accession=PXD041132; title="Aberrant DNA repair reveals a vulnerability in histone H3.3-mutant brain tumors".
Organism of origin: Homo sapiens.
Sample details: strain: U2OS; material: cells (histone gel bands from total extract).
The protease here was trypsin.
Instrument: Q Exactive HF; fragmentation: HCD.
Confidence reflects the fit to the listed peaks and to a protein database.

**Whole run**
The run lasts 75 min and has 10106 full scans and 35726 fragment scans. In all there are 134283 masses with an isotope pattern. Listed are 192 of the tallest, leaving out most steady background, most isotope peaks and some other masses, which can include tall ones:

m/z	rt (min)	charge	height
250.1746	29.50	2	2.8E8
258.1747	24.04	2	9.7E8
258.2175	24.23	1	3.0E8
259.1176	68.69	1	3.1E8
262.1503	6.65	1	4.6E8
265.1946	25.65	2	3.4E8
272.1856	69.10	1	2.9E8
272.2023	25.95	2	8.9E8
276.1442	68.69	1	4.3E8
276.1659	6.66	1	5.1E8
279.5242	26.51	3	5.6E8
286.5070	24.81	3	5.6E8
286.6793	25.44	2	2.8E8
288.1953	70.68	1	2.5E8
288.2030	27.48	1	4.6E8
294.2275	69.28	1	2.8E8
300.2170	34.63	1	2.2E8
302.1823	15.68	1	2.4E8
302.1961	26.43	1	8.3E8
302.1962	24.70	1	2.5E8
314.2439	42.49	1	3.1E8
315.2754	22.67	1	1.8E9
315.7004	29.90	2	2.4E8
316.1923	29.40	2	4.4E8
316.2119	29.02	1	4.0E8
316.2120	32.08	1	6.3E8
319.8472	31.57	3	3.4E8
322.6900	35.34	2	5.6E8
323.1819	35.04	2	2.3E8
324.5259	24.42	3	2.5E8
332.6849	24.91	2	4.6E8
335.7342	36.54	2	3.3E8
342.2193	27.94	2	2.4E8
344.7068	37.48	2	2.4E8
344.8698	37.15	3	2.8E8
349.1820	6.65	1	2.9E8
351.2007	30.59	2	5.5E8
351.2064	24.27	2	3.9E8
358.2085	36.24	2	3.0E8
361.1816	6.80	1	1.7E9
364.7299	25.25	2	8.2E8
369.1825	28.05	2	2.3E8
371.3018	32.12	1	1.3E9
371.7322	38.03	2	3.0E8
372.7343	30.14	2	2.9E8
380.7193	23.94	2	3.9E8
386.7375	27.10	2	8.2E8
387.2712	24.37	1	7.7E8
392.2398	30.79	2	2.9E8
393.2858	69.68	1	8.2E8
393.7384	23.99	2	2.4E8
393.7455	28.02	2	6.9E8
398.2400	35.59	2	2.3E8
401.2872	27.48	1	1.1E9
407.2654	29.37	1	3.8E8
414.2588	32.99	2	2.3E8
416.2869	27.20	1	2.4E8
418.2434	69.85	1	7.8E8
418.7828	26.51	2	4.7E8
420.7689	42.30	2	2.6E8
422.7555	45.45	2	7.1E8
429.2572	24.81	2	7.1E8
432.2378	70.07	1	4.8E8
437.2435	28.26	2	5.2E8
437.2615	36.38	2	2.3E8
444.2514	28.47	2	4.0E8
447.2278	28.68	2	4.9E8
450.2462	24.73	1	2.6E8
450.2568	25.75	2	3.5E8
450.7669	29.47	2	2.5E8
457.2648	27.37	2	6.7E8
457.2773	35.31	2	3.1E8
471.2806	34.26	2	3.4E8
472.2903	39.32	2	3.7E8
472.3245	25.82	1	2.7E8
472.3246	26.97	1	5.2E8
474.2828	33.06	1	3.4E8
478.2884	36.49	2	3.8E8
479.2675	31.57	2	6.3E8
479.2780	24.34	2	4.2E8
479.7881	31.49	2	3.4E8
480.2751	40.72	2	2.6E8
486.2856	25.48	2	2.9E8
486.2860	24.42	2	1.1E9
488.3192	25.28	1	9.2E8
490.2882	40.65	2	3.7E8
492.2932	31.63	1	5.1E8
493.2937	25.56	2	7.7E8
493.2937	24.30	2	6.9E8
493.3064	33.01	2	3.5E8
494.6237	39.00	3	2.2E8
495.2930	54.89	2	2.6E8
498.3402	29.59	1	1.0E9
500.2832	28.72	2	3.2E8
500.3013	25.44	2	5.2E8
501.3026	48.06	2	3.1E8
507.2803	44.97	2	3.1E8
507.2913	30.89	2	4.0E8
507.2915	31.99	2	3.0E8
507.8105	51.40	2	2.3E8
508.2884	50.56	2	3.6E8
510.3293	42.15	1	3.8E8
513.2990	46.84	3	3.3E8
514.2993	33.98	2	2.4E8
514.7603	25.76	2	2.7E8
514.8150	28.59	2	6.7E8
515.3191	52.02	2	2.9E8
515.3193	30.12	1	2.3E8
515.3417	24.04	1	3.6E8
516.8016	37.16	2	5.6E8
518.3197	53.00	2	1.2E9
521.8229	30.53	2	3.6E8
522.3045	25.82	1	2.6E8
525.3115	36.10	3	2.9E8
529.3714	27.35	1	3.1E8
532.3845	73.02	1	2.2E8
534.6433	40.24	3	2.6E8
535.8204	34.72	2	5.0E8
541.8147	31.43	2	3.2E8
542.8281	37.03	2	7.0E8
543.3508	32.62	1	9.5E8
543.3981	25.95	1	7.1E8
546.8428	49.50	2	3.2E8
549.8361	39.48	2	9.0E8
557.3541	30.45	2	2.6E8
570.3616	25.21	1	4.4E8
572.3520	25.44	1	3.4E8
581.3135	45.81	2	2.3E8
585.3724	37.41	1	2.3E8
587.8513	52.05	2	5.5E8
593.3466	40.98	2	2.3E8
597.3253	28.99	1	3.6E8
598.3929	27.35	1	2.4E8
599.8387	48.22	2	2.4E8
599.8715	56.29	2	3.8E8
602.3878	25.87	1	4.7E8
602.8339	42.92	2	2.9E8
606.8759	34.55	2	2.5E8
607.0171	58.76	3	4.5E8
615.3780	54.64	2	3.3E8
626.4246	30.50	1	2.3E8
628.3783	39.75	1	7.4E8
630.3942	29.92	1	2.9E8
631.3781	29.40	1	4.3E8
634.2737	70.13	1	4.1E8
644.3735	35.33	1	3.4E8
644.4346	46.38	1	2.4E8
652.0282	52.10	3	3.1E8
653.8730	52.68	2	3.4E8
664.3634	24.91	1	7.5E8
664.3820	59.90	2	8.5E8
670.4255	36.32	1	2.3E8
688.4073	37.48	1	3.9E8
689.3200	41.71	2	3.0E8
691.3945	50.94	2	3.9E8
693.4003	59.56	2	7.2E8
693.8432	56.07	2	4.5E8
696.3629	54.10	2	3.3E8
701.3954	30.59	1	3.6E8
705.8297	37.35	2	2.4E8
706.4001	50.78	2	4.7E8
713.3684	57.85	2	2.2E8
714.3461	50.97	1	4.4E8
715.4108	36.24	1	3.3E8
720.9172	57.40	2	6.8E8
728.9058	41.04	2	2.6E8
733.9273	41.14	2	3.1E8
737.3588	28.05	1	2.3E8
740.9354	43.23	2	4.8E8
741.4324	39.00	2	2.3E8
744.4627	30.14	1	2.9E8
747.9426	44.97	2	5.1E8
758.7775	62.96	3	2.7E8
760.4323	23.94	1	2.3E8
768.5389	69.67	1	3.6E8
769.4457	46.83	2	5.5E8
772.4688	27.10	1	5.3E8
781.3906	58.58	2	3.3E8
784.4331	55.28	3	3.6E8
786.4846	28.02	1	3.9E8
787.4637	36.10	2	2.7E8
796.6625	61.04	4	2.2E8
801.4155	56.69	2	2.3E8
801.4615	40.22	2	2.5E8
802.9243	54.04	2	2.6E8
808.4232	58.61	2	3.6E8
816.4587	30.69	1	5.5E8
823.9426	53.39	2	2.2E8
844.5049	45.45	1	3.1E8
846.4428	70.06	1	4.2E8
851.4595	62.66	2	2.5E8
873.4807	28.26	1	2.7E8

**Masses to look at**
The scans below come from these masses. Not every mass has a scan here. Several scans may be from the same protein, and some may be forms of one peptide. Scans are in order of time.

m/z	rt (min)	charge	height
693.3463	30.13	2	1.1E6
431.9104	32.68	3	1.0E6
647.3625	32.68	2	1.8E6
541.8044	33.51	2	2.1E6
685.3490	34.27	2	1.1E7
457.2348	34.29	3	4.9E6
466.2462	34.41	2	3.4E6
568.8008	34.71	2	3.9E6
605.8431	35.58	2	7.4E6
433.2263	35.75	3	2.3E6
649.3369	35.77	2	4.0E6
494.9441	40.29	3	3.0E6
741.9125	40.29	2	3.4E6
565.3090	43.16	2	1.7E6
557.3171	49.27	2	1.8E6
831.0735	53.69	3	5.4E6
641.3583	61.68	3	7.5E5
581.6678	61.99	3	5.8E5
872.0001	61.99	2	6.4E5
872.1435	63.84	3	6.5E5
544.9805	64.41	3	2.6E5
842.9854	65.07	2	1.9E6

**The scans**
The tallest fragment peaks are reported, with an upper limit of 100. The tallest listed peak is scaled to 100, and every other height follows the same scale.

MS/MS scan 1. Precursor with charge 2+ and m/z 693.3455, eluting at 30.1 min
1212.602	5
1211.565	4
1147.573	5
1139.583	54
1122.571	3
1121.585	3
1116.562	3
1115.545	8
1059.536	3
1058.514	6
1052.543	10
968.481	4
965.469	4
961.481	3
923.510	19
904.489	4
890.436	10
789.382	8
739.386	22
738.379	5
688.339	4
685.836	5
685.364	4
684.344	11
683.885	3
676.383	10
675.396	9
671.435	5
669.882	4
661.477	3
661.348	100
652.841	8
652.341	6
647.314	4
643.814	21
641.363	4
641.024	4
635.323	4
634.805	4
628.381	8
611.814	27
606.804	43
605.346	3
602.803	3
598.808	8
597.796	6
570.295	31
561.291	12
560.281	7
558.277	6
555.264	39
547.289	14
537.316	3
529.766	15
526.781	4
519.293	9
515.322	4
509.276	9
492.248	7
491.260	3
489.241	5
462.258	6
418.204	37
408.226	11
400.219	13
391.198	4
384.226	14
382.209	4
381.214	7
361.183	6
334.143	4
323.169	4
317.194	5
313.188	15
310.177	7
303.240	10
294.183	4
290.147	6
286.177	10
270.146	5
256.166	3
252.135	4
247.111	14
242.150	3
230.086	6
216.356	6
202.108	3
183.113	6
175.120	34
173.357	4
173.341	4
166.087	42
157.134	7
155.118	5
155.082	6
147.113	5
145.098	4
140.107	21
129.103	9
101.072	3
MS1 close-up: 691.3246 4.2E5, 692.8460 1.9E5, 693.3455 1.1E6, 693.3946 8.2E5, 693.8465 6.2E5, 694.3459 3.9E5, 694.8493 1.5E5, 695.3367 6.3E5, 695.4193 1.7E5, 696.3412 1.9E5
Peptide: VM(ox)SEK(prop)K(prop)HGADR
Confidence: 0.90
From: Protein phosphatase 1A (PPM1A, P35813)
Ions assigned: 175.120 (y1); 290.147 (y2); 361.183 (y3); 418.204 (y4); 555.264 (y5); 739.386 (y6); 923.510 (y7); 462.258 (y7++); 1052.543 (y8); 526.781 (y8++); 1139.583 (y9); 570.295 (y9++); 643.814 (y10++); 247.111 (b2); 334.143 (b3); 647.314 (b5); 968.481 (b7); 1211.565 (b10); 561.291 (y9-H2O++); 611.814 (y10-CH4SO++); 634.805 (y10-H2O++); 183.113 (b2-CH4SO); 270.146 (b3-CH4SO); 904.489 (b7-CH4SO); 1147.573 (b10-CH4SO); 661.348 (precursor-CH4SO++); 684.344 (precursor-H2O++)

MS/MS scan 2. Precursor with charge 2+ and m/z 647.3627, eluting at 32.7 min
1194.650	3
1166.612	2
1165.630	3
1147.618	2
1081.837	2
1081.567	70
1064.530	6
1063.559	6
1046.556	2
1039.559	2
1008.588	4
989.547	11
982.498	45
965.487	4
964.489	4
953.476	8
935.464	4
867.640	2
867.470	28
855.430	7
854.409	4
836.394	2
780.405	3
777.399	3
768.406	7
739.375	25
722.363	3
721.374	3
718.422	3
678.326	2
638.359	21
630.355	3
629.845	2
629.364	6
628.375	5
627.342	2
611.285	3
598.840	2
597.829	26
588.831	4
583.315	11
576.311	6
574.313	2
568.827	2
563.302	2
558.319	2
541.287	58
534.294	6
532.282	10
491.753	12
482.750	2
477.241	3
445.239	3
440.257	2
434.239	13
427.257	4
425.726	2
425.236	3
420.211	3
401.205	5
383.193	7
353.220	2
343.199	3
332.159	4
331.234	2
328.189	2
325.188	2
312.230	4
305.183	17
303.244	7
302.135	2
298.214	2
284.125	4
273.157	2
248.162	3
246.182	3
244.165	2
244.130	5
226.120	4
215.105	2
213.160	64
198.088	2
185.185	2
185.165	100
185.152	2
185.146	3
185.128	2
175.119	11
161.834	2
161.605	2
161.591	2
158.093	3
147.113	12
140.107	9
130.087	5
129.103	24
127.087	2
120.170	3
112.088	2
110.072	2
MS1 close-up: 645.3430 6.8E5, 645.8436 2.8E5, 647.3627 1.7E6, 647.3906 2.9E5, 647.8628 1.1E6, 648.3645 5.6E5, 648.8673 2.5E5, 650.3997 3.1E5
Peptide: VIVDKYRDGTK
Confidence: 0.99
From: 2',3'-cyclic-nucleotide 3'-phosphodiesterase (CNP, P09543)
Ions assigned: 147.113 (y1); 248.162 (y2); 305.183 (y3); 420.211 (y4); 576.311 (y5); 739.375 (y6); 867.470 (y7); 434.239 (y7++); 982.498 (y8); 491.753 (y8++); 1081.567 (y9); 541.287 (y9++); 1194.650 (y10); 597.829 (y10++); 213.160 (b2); 312.230 (b3); 427.257 (b4); 718.422 (b6); 989.547 (b8); 1046.556 (b9); 1147.618 (b10); 574.313 (b10++); 129.103 (y1-H2O); 130.087 (y1-NH3); 425.236 (y7-H2O++); 425.726 (y7-NH3++); 964.489 (y8-H2O); 482.750 (y8-H2O++); 1063.559 (y9-H2O); 1064.530 (y9-NH3); 532.282 (y9-H2O++); 185.165 (a2); 638.359 (precursor-H2O++); 215.105 (int(VD)); 244.130 (int(DK)); 328.189 (int(IVD)); 343.199 (int(VDK)); 112.088 (immonium R-NH3); 965.487 (y8-H2O iso1)

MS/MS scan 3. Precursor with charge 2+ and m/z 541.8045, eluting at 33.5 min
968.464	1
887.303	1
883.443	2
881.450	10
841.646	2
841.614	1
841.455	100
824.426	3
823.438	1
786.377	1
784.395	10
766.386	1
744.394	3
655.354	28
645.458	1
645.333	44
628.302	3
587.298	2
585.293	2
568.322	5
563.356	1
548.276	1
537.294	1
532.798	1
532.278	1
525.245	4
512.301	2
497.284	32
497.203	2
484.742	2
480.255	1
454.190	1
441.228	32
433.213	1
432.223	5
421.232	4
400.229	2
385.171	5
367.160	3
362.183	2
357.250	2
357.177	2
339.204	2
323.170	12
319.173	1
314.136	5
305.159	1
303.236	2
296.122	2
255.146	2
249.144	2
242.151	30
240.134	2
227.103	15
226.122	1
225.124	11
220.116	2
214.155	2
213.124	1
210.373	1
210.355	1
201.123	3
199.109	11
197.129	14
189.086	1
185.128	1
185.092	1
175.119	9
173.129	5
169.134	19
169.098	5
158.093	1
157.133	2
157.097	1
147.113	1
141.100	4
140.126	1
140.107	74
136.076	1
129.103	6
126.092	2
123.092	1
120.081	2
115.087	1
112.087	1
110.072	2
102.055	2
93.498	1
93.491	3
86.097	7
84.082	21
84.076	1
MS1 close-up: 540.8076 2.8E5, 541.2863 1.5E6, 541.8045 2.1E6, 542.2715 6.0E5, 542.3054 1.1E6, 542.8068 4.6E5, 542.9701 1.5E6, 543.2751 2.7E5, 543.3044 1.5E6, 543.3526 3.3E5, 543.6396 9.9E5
Peptide: GK(prop)PVPTQGSR
Confidence: 0.90
From: 2',3'-cyclic-nucleotide 3'-phosphodiesterase (CNP, P09543)
Ions assigned: 175.119 (y1); 319.173 (y3); 548.276 (y5); 645.333 (y6); 323.170 (y6++); 841.455 (y8); 421.232 (y8++); 242.151 (b2); 339.204 (b3); 158.093 (y1-NH3); 628.302 (y6-NH3); 823.438 (y8-H2O); 824.426 (y8-NH3); 225.124 (b2-NH3); 214.155 (a2); 532.798 (precursor-H2O++); 112.087 (immonium R-NH3)

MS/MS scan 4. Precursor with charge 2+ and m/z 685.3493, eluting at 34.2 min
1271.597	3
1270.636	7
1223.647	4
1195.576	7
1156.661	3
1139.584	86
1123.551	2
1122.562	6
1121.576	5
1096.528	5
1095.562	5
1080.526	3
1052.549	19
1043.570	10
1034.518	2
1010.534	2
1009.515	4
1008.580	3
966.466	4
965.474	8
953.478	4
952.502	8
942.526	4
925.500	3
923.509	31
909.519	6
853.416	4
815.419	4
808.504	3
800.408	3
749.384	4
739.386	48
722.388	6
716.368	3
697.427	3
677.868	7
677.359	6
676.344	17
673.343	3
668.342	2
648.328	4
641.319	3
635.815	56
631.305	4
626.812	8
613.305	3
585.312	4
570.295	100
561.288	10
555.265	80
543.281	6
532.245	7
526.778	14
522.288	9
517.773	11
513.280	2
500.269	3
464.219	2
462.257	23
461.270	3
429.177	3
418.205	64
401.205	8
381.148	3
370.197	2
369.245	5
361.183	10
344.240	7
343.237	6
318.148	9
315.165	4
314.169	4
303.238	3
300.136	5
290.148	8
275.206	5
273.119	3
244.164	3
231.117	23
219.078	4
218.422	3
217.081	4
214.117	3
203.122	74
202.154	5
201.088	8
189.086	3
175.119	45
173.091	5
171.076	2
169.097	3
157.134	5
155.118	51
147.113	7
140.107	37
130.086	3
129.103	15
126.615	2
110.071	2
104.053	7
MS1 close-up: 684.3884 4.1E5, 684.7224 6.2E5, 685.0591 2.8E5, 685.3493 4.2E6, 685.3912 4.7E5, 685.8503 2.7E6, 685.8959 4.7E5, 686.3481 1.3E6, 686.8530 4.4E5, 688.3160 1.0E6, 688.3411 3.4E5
Compared with scan 1, this peptide measures about 15.99 Da lighter. The peaks in common include that scan's y5, y6, y7, y7++, y8, y8++, y9 and y9++. Shifted by that mass, divided by the ion's charge: that scan's b2 to 231.117, b3 to 318.148, b7 to 952.502, b10 to 1195.576, y10++ to 635.815.
Peptide: VMSEK(prop)K(prop)HGADR
Confidence: 0.90
From: Protein phosphatase 1A (PPM1A, P35813)
Ions assigned: 175.119 (y1); 290.148 (y2); 361.183 (y3); 418.205 (y4); 555.265 (y5); 739.386 (y6); 370.197 (y6++); 923.509 (y7); 462.257 (y7++); 1052.549 (y8); 526.778 (y8++); 1139.584 (y9); 570.295 (y9++); 635.815 (y10++); 231.117 (b2); 318.148 (b3); 952.502 (b7); 1009.515 (b8); 1195.576 (b10); 273.119 (y2-NH3); 517.773 (y8-H2O++); 1121.576 (y9-H2O); 1122.562 (y9-NH3); 561.288 (y9-H2O++); 626.812 (y10-H2O++); 300.136 (b3-H2O); 429.177 (b4-H2O); 613.305 (b5-H2O); 203.122 (a2); 676.344 (precursor-H2O++); 189.086 (int(SE-CO)); 217.081 (int(SE)); 219.078 (int(MS)); 314.169 (int(EK(prop))); 401.205 (int(SEK(prop))); 532.245 (int(MSEK(prop))); 104.053 (immonium M); 110.071 (immonium H)

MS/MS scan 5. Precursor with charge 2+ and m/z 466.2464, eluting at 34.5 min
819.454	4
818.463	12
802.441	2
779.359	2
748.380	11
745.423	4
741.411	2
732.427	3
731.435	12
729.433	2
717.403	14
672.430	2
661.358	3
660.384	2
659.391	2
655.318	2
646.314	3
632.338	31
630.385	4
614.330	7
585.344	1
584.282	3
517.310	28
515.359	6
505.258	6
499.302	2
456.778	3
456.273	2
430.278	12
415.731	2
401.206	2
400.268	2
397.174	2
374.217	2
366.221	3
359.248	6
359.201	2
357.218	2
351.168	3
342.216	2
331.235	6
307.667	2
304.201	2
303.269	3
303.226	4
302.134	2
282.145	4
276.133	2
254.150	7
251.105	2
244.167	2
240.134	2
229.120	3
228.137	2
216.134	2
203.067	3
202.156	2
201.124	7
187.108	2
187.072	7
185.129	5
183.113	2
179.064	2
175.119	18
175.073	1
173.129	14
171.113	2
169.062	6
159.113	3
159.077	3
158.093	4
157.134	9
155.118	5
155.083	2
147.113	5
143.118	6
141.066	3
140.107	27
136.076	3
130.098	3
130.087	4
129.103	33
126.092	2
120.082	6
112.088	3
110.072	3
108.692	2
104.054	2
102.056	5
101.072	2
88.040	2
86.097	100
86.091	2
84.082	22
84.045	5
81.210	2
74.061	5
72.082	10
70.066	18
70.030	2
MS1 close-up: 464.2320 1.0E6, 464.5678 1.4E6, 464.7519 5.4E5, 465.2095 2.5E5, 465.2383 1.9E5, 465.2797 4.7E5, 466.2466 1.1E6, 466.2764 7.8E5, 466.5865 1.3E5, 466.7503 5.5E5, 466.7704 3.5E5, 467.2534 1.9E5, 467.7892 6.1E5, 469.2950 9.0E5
Peptide: EGLDSAK(prop)R
Confidence: 0.90
From: Tyrosine--tRNA ligase, mitochondrial (YARS2, Q9Y2Z4)
Ions assigned: 175.119 (y1); 430.278 (y3); 517.310 (y4); 632.338 (y5); 745.423 (y6); 802.441 (y7); 187.072 (b2); 158.093 (y1-NH3); 342.216 (y2-NH3); 499.302 (y4-H2O); 614.330 (y5-H2O); 307.667 (y5-H2O++); 169.062 (b2-H2O); 282.145 (b3-H2O); 397.174 (b4-H2O); 102.056 (a1); 159.077 (a2); 84.045 (immonium E-H2O); 86.097 (immonium L/I); 88.040 (immonium D); 112.088 (immonium R-NH3)

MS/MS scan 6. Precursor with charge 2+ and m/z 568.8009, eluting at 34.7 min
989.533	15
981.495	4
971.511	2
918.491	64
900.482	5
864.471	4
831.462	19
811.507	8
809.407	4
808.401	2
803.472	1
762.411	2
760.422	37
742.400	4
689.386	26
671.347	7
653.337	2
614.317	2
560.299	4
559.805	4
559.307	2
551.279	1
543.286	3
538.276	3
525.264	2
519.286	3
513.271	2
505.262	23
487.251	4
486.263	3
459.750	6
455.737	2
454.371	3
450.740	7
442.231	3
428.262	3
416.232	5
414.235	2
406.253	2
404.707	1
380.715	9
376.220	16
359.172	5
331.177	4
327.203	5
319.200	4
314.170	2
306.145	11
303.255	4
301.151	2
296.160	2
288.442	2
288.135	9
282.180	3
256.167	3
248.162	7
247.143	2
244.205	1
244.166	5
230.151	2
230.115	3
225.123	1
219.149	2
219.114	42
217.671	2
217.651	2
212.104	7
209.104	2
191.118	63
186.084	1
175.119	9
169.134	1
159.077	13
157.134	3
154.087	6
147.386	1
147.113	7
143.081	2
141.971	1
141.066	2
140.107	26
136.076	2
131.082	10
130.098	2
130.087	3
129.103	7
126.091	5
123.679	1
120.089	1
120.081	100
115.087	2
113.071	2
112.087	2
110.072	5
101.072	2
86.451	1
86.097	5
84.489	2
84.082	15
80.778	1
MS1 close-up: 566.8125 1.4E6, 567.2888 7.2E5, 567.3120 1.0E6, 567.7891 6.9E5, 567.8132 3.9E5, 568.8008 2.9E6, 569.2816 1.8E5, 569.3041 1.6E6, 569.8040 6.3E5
Peptide: FASAAK(prop)EGATK
Confidence: 0.90
From: ADP-ribosylation factor GTPase-activating protein 1 (ARFGAP1, Q8N6T3)
Ions assigned: 147.113 (y1); 248.162 (y2); 319.200 (y3); 376.220 (y4); 505.262 (y5); 689.386 (y6); 760.422 (y7); 380.715 (y7++); 831.462 (y8); 416.232 (y8++); 918.491 (y9); 459.750 (y9++); 989.533 (y10); 219.114 (b2); 306.145 (b3); 129.103 (y1-H2O); 130.087 (y1-NH3); 230.151 (y2-H2O); 487.251 (y5-H2O); 900.482 (y9-H2O); 450.740 (y9-H2O++); 971.511 (y10-H2O); 486.263 (y10-H2O++); 288.135 (b3-H2O); 359.172 (b4-H2O); 191.118 (a2); 115.087 (int(AA-CO)); 131.082 (int(AS-CO)); 141.066 (int(AS-H2O)); 143.081 (int(AA)); 159.077 (int(AS)); 212.104 (int(ASA-H2O)); 230.115 (int(ASA)); 256.167 (int(AK(prop))); 296.160 (int(K(prop)E-H2O)); 301.151 (int(ASAA)); 314.170 (int(K(prop)E)); 327.203 (int(AAK(prop))); 414.235 (int(SAAK(prop))); 442.231 (int(AK(prop)EG)); 84.082 (immonium K-NH3); 120.081 (immonium F)

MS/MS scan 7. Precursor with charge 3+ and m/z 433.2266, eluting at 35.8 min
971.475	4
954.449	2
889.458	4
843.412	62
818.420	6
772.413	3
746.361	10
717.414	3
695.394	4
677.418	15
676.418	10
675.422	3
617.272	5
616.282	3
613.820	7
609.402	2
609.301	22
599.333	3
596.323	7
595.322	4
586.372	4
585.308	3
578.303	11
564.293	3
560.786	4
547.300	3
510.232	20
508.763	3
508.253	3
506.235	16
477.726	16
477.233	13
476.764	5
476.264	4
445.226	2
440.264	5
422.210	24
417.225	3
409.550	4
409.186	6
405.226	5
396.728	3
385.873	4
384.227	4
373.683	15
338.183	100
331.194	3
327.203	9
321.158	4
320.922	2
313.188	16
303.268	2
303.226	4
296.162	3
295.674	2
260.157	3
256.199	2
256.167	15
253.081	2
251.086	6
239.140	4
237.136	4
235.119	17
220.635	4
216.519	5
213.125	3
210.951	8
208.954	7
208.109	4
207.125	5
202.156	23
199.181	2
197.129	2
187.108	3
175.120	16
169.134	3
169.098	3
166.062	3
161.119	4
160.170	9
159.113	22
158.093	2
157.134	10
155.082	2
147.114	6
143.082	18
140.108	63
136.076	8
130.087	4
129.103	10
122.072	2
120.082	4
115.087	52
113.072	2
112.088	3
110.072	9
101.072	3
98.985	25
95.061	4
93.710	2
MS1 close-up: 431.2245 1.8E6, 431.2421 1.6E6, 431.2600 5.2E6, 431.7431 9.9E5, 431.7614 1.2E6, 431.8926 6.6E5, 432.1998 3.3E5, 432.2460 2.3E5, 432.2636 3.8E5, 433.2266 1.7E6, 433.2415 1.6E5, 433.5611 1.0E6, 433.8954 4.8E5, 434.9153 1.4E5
Peptide: AAK(prop)QPHVGDYR
Confidence: 0.90
From: Proteasome activator complex subunit 1 (PSME1, Q06323)
Ions assigned: 175.120 (y1); 338.183 (y2); 510.232 (y4); 609.301 (y5); 746.361 (y6); 373.683 (y6++); 843.412 (y7); 422.210 (y7++); 971.475 (y8); 578.303 (y9++); 385.873 (y9+++); 613.820 (y10++); 409.550 (y10+++); 143.082 (b2); 327.203 (b3); 158.093 (y1-NH3); 321.158 (y2-NH3); 954.449 (y8-NH3); 477.233 (y8-H2O++); 477.726 (y8-NH3++); 115.087 (a2); 207.125 (int(PH-CO)); 235.119 (int(PH)); 237.136 (int(HV)); 256.167 (int(AK(prop))); 313.188 (int(K(prop)Q)); 384.227 (int(AK(prop)Q)); 409.186 (int(HVGD)); 506.235 (int(PHVGD)); 547.300 (int(K(prop)QPH)); 101.072 (immonium Q); 110.072 (immonium H); 112.088 (immonium R-NH3); 136.076 (immonium Y)

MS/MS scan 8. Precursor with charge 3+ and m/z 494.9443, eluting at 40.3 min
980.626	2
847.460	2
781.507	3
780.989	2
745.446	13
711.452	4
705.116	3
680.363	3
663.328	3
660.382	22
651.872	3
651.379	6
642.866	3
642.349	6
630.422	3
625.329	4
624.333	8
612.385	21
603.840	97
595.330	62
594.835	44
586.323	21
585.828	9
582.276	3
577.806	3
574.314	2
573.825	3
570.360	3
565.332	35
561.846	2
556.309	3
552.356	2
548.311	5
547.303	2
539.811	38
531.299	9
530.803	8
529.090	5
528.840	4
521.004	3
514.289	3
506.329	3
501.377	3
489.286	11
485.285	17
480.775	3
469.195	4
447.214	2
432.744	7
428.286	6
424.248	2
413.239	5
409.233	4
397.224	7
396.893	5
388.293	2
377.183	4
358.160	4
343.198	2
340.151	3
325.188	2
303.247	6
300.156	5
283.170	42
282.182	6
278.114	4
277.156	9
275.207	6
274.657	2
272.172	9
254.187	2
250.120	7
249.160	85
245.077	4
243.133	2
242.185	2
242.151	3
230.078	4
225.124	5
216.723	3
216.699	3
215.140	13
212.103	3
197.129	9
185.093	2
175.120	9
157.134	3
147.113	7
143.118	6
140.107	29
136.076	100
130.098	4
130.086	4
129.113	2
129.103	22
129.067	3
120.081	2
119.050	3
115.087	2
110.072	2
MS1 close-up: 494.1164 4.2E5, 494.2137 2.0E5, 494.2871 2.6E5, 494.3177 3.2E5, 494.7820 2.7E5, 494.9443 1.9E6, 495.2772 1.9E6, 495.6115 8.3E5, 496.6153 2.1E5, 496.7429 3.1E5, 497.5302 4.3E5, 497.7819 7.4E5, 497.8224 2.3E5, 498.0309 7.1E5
Peptide: YIQTLK(prop)DHRPR
Confidence: 0.90
From: Chitinase domain-containing protein 1 (CHID1, Q9BWS9)
Ions assigned: 175.120 (y1); 272.172 (y2); 565.332 (y4); 283.170 (y4++); 680.363 (y5); 432.744 (y6++); 489.286 (y7++); 539.811 (y8++); 603.840 (y9++); 660.382 (y10++); 277.156 (b2); 548.311 (y4-NH3); 274.657 (y4-NH3++); 663.328 (y5-NH3); 847.460 (y6-NH3); 480.775 (y7-NH3++); 530.803 (y8-H2O++); 531.299 (y8-NH3++); 594.835 (y9-H2O++); 595.330 (y9-NH3++); 651.379 (y10-H2O++); 651.872 (y10-NH3++); 249.160 (a2); 197.129 (int(TL-H2O)); 215.140 (int(TL)); 242.151 (int(IQ)); 300.156 (int(K(prop)D)); 325.188 (int(IQT-H2O)); 343.198 (int(IQT)); 413.239 (int(LK(prop)D)); 514.289 (int(TLK(prop)D)); 110.072 (immonium H); 129.113 (immonium R); 136.076 (immonium Y)

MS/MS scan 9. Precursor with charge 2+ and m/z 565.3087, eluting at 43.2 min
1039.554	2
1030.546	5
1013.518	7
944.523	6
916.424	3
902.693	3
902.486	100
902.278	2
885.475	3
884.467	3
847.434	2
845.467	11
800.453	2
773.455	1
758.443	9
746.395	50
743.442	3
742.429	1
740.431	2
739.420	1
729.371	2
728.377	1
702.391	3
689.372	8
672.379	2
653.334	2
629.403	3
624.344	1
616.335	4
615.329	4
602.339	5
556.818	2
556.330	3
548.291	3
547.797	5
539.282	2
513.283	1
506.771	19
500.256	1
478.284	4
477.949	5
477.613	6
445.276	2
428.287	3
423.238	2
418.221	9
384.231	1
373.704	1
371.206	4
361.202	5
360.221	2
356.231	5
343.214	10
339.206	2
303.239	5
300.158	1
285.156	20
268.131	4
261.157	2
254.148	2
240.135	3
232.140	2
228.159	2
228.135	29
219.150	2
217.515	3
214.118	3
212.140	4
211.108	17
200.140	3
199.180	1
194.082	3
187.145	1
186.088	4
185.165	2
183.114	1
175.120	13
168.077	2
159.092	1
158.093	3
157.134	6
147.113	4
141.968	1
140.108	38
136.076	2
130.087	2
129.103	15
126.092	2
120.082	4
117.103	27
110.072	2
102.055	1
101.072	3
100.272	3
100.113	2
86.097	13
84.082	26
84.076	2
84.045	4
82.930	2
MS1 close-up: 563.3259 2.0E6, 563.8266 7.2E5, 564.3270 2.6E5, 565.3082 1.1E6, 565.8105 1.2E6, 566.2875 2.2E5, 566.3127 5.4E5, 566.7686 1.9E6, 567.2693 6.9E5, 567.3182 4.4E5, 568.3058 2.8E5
Peptide: VQGVGSK(prop)GWR
Confidence: 0.90
From: ADP-ribosylation factor GTPase-activating protein 1 (ARFGAP1, Q8N6T3)
Ions assigned: 175.120 (y1); 361.202 (y2); 418.221 (y3); 602.339 (y4); 689.372 (y5); 746.395 (y6); 373.704 (y6++); 845.467 (y7); 423.238 (y7++); 902.486 (y8); 1030.546 (y9); 228.135 (b2); 285.156 (b3); 384.231 (b4); 158.093 (y1-NH3); 728.377 (y6-H2O); 729.371 (y6-NH3); 884.467 (y8-H2O); 1013.518 (y9-NH3); 506.771 (y9-H2O++); 211.108 (b2-NH3); 268.131 (b3-NH3); 200.140 (a2); 356.231 (a4); 186.088 (int(QG)); 214.118 (int(GVG)); 84.045 (immonium Q-NH3); 101.072 (immonium Q); 159.092 (immonium W)

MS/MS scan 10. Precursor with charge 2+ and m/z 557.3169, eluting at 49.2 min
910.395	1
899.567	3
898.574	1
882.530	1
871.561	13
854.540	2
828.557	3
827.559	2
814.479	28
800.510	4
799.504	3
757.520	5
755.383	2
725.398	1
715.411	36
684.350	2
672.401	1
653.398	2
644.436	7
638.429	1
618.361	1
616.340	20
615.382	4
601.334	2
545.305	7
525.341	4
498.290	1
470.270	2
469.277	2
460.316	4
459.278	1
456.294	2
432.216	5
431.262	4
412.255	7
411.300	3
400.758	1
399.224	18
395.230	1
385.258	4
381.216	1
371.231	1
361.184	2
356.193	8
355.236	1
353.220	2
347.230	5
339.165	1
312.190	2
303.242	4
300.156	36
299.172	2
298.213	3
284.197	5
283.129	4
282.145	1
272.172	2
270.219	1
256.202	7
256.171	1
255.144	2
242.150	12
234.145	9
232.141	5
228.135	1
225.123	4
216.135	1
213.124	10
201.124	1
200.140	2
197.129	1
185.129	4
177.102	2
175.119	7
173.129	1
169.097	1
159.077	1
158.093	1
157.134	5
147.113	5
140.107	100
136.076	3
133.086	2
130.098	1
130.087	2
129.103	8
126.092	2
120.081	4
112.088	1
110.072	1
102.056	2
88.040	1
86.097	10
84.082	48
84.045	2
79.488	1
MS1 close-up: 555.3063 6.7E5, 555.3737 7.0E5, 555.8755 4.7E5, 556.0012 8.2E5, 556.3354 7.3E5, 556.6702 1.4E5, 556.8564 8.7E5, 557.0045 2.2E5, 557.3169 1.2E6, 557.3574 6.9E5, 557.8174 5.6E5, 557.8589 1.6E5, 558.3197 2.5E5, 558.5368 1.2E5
Peptide: DK(prop)VVALAEGR
Confidence: 0.90
From: ADP-ribosylation factor GTPase-activating protein 1 (ARFGAP1, Q8N6T3)
Ions assigned: 175.119 (y1); 232.141 (y2); 361.184 (y3); 432.216 (y4); 545.305 (y5); 616.340 (y6); 715.411 (y7); 814.479 (y8); 300.156 (b2); 399.224 (b3); 498.290 (b4); 158.093 (y1-NH3); 282.145 (b2-H2O); 283.129 (b2-NH3); 381.216 (b3-H2O); 88.040 (a1); 371.231 (a3); 284.197 (int(VAL)); 355.236 (int(VALA)); 84.045 (immonium E-H2O); 86.097 (immonium L/I); 102.056 (immonium E); 112.088 (immonium R-NH3)

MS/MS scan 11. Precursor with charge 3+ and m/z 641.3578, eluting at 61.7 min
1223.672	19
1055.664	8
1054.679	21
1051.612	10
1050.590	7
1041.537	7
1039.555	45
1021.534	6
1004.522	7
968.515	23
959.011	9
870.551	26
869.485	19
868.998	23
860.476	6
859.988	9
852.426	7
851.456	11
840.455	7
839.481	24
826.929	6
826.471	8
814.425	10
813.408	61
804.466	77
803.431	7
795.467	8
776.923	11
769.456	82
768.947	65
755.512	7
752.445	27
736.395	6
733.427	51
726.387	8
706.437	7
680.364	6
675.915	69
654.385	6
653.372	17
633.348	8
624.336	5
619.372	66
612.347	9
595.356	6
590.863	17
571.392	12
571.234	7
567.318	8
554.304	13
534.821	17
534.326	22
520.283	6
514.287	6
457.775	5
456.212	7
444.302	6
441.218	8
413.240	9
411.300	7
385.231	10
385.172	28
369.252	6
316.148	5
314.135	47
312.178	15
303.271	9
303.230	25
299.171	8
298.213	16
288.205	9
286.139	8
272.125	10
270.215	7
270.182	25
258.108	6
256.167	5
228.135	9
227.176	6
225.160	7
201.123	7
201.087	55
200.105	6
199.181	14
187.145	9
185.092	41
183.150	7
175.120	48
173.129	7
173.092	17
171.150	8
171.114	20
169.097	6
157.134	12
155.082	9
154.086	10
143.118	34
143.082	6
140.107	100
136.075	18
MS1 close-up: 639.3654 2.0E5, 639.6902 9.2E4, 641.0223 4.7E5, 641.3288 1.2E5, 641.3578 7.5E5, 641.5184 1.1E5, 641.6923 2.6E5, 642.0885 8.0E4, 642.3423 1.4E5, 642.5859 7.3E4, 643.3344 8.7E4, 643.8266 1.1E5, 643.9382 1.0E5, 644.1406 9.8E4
Peptide: GLVVTDLK(prop)AESVVLEHR as its M+1 isotope
Confidence: 0.90
From: Chitinase domain-containing protein 1 (CHID1, Q9BWS9)
Ions assigned: 175.120 (y1); 312.178 (y2); 441.218 (y3); 554.304 (y4); 653.372 (y5); 752.445 (y6); 839.481 (y7); 968.515 (y8); 1039.555 (y9); 520.283 (y9++); 1223.672 (y10); 612.347 (y10++); 726.387 (y12++); 776.923 (y13++); 171.114 (b2); 270.182 (b3); 369.252 (b4); 1021.534 (y9-H2O); 567.318 (b6-H2O); 143.118 (a2); 413.240 (int(DLK(prop))); 514.287 (int(TDLK(prop)))

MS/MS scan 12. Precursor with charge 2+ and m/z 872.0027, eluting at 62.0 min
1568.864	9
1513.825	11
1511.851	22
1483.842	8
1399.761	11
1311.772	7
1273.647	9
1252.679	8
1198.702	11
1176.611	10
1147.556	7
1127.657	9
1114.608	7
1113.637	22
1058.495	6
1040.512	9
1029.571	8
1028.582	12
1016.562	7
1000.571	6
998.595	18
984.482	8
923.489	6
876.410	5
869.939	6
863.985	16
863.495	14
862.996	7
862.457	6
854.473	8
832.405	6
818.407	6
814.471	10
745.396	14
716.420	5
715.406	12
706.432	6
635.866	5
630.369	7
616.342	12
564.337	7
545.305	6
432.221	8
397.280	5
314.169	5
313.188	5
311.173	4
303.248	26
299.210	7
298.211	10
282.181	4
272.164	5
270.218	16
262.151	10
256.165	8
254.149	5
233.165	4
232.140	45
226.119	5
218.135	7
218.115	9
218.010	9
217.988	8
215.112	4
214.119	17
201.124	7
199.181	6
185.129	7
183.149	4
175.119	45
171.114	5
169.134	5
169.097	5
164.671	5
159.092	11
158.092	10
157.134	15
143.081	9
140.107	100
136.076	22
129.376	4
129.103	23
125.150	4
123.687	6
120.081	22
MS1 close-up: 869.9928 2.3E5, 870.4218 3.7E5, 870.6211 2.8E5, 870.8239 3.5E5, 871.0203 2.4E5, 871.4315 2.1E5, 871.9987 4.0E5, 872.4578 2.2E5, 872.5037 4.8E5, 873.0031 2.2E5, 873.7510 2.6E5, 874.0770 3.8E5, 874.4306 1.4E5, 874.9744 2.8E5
Relative to scan 10, this peptide measures about 629.37 Da heavier. Shared peaks include that scan's y1, y2, y4, y5, y6, y7 and y8. Shifted by that mass: that scan's b3 to 1028.582 (b9 here), b4 to 1127.657 (b10 here).
Peptide: AAALFRDK(prop)VVALAEGR
Confidence: 0.90
From: ADP-ribosylation factor GTPase-activating protein 1 (ARFGAP1, Q8N6T3)
Ions assigned: 175.119 (y1); 232.140 (y2); 432.221 (y4); 545.305 (y5); 616.342 (y6); 715.406 (y7); 814.471 (y8); 998.595 (y9); 1113.637 (y10); 143.081 (b2); 214.119 (b3); 630.369 (b6); 745.396 (b7); 1028.582 (b9); 1127.657 (b10); 564.337 (b10++); 1198.702 (b11); 1311.772 (b12); 1511.851 (b14); 1568.864 (b15); 158.092 (y1-NH3); 215.112 (y2-NH3); 1252.679 (y11-NH3); 1399.761 (y12-NH3); 862.996 (precursor-H2O++); 863.495 (precursor-NH3++); 157.134 (int(AL-CO)); 171.114 (int(VA)); 185.129 (int(AL)); 256.165 (int(AAL)); 314.169 (int(LAE)); 120.081 (immonium F)

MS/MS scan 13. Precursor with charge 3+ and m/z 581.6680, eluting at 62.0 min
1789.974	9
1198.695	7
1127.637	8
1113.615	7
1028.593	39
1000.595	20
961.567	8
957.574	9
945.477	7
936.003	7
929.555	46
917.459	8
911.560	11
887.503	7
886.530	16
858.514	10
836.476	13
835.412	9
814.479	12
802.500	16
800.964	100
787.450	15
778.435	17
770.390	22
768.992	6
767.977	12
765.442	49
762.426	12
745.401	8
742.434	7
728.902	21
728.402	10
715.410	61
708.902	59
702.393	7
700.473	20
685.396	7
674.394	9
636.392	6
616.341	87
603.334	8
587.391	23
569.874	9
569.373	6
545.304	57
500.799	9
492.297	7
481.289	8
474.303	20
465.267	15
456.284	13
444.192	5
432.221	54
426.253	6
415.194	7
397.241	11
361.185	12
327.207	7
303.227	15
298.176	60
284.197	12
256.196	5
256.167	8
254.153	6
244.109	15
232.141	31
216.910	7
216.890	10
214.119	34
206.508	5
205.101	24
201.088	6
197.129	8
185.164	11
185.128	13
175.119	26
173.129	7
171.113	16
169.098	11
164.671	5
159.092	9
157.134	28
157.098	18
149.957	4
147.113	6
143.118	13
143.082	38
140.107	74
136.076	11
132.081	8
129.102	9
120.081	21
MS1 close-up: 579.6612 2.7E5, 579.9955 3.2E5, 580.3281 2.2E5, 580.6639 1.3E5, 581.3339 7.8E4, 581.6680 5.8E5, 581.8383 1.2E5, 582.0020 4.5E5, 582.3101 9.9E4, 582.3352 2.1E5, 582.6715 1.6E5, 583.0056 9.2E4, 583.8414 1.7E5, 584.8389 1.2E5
Same neutral mass as scan 12, in a different charge state and at about the same time. Shared peaks include that scan's y1, y2, y4, y5, y6, y7, y8 and y10.
Peptide: AAALFRDK(prop)VVALAEGR
Confidence: 0.90
From: ADP-ribosylation factor GTPase-activating protein 1 (ARFGAP1, Q8N6T3)
Ions assigned: 175.119 (y1); 232.141 (y2); 361.185 (y3); 432.221 (y4); 545.304 (y5); 616.341 (y6); 715.410 (y7); 814.479 (y8); 1113.615 (y10); 708.902 (y12++); 765.442 (y13++); 800.964 (y14++); 836.476 (y15++); 143.082 (b2); 214.119 (b3); 327.207 (b4); 745.401 (b7); 465.267 (b8++); 1028.593 (b9); 1198.695 (b11); 415.194 (y4-NH3); 1000.595 (a9); 143.118 (int(VA-CO)); 157.134 (int(AL-CO)); 171.113 (int(VA)); 185.128 (int(AL)); 201.088 (int(AE)); 256.167 (int(AAL)); 284.197 (int(K(prop)V)); 120.081 (immonium F)

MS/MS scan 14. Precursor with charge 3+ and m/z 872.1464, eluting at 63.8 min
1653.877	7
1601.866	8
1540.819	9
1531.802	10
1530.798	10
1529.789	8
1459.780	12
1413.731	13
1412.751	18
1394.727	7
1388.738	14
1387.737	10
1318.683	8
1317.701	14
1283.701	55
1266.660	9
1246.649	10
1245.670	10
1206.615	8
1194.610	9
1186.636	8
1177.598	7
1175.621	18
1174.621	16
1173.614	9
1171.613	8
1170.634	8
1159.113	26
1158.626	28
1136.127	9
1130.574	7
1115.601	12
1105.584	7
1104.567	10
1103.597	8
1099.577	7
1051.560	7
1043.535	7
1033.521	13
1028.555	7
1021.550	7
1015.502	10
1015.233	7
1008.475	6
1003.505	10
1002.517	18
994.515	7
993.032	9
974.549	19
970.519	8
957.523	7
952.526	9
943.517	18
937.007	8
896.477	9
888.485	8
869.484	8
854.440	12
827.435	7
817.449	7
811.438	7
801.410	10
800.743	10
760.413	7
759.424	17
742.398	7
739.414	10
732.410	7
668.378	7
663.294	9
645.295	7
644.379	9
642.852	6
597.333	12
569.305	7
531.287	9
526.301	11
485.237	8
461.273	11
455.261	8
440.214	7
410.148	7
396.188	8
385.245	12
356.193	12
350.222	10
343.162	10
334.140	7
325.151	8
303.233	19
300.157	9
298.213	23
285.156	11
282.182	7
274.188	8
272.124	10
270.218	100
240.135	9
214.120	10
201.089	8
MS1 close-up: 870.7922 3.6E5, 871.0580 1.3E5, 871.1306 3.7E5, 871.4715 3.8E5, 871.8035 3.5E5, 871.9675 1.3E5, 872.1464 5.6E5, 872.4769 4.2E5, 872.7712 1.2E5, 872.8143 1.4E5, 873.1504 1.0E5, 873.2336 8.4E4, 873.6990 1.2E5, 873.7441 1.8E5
Peptide: K(prop)ISELDAFLKEPALNEANLSNLK as its M+1 isotope
Confidence: 0.75
Competing matches: other - 0.25
From: Proteasome activator complex subunit 1 (PSME1, Q06323), if the peptide is right
Ions assigned: 461.273 (y4); 759.424 (y7); 888.485 (y8); 1002.517 (y9); 1115.601 (y10); 1186.636 (y11); 1283.701 (y12); 1412.751 (y13); 1540.819 (y14); 1158.626 (y21++); 298.213 (b2); 385.245 (b3); 742.398 (b6); 1177.598 (b21++); 1266.660 (y12-NH3); 1394.727 (y13-H2O); 1206.615 (y22-NH3++); 270.218 (a2); 282.182 (int(PAL)); 300.157 (int(LDA)); 334.140 (int(DAF))

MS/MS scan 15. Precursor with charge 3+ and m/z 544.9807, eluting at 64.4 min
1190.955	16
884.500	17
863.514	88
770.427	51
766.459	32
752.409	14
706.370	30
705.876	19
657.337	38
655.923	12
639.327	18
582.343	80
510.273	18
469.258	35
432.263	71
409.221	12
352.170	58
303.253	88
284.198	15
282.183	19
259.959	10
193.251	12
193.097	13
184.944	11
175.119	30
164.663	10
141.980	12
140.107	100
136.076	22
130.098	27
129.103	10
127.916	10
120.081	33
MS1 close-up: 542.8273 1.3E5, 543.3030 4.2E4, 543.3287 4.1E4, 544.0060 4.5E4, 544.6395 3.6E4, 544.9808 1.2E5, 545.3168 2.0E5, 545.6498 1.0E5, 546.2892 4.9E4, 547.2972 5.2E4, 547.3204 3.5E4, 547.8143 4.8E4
Peptide: K(prop)SHTFLPK(prop)IFFR
Confidence: 0.60
Competing matches: (prop)-KSHTFLPK(prop)IFFR - 0.25
Too few site-determining ions to place the modification firmly.
From: 2',3'-cyclic-nucleotide 3'-phosphodiesterase (CNP, P09543)
Ions assigned for the first candidate: 175.119 (y1); 469.258 (y3); 582.343 (y4); 766.459 (y5); 863.514 (y6); 432.263 (y6++); 409.221 (b3); 510.273 (b4); 657.337 (b5); 770.427 (b6); 639.327 (b5-H2O); 752.409 (b6-H2O); 282.183 (int(PK(prop))); 120.081 (immonium F)

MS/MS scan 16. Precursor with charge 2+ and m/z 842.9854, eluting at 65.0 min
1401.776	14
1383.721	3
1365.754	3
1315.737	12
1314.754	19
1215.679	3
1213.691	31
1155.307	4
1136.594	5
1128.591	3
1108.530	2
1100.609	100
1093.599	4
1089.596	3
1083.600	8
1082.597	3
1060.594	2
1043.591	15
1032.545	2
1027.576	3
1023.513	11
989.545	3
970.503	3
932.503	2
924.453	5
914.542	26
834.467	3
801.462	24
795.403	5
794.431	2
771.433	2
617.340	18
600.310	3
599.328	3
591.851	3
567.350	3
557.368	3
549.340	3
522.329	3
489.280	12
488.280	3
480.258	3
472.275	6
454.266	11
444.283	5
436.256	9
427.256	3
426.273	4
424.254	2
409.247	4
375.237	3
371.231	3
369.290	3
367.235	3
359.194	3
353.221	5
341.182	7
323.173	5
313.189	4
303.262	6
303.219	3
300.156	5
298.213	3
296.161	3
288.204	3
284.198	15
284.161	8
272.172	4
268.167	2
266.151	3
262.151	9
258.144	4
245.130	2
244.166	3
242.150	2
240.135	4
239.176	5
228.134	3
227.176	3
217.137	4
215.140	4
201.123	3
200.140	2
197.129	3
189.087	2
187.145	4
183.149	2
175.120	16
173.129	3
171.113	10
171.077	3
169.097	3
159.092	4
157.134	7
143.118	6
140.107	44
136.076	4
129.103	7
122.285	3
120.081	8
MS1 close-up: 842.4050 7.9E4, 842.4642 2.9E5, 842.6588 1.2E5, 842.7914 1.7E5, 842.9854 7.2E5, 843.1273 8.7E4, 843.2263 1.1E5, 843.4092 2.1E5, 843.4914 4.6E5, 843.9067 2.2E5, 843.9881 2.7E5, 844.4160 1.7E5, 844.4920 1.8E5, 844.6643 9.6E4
Peptide: LGLSTLGELK(prop)QNLSR
Confidence: 0.90
From: Tumor protein D54 (TPD52L2, O43399)
Ions assigned: 175.120 (y1); 262.151 (y2); 375.237 (y3); 489.280 (y4); 617.340 (y5); 801.462 (y6); 914.542 (y7); 1043.591 (y8); 1100.609 (y9); 1213.691 (y10); 1314.754 (y11); 1401.776 (y12); 171.113 (b2); 284.198 (b3); 371.231 (b4); 472.275 (b5); 771.433 (b8); 599.328 (y5-H2O); 600.310 (y5-NH3); 1082.597 (y9-H2O); 353.221 (b4-H2O); 454.266 (b5-H2O); 567.350 (b6-H2O); 143.118 (a2); 444.283 (a5); 834.467 (precursor-NH3++); 171.077 (int(ST-H2O)); 173.129 (int(LS-CO)); 187.145 (int(TL-CO)); 189.087 (int(ST)); 197.129 (int(TL-H2O)); 200.140 (int(NL-CO)); 201.123 (int(LS)); 215.140 (int(TL)); 228.134 (int(NL)); 240.135 (int(GLS-H2O)); 258.144 (int(GLS)); 298.213 (int(LK(prop))); 300.156 (int(LGE)); 313.189 (int(K(prop)Q)); 359.194 (int(GLST)); 409.247 (int(ELK(prop)-H2O)); 426.273 (int(LK(prop)Q)); 427.256 (int(ELK(prop)))

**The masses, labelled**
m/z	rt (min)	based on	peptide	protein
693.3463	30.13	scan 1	VM(ox)SEK(prop)K(prop)HGADR	PPM1A
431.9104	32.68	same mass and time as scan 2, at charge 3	VIVDKYRDGTK	CNP
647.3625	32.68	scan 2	VIVDKYRDGTK	CNP
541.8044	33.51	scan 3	GK(prop)PVPTQGSR	CNP
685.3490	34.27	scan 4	VMSEK(prop)K(prop)HGADR	PPM1A
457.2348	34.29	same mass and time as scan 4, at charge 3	VMSEK(prop)K(prop)HGADR	PPM1A
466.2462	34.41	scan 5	EGLDSAK(prop)R	YARS2
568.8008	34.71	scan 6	FASAAK(prop)EGATK	ARFGAP1
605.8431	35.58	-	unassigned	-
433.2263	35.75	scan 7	AAK(prop)QPHVGDYR	PSME1
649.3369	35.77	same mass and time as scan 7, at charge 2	AAK(prop)QPHVGDYR	PSME1
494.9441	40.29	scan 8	YIQTLK(prop)DHRPR	CHID1
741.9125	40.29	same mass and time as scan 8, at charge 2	YIQTLK(prop)DHRPR	CHID1
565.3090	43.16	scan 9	VQGVGSK(prop)GWR	ARFGAP1
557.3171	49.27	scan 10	DK(prop)VVALAEGR	ARFGAP1
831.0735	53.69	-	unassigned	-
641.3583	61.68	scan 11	GLVVTDLK(prop)AESVVLEHR as its M+1 isotope	CHID1
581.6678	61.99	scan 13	AAALFRDK(prop)VVALAEGR	ARFGAP1
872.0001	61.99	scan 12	AAALFRDK(prop)VVALAEGR	ARFGAP1
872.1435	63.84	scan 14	K(prop)ISELDAFLKEPALNEANLSNLK as its M+1 isotope (uncertain)	PSME1, if the peptide is right
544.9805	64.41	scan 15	K(prop)SHTFLPK(prop)IFFR (site uncertain)	CNP
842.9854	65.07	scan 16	LGLSTLGELK(prop)QNLSR	TPD52L2

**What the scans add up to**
- Scans 2, 3 and 15: 3 peptides of 2',3'-cyclic-nucleotide 3'-phosphodiesterase (CNP, P09543). These scans cover residues 8-19, 69-79 and 401-410 of its 421 residues.
- Scans 6, 9, 10, 12 and 13: 4 peptides of ADP-ribosylation factor GTPase-activating protein 1 (ARFGAP1, Q8N6T3). These scans cover residues 107-122, 221-231 and 279-288 of its 406 residues.
- Scans 8 and 11: 2 peptides of Chitinase domain-containing protein 1 (CHID1, Q9BWS9). These scans cover residues 49-65 and 321-331 of its 393 residues.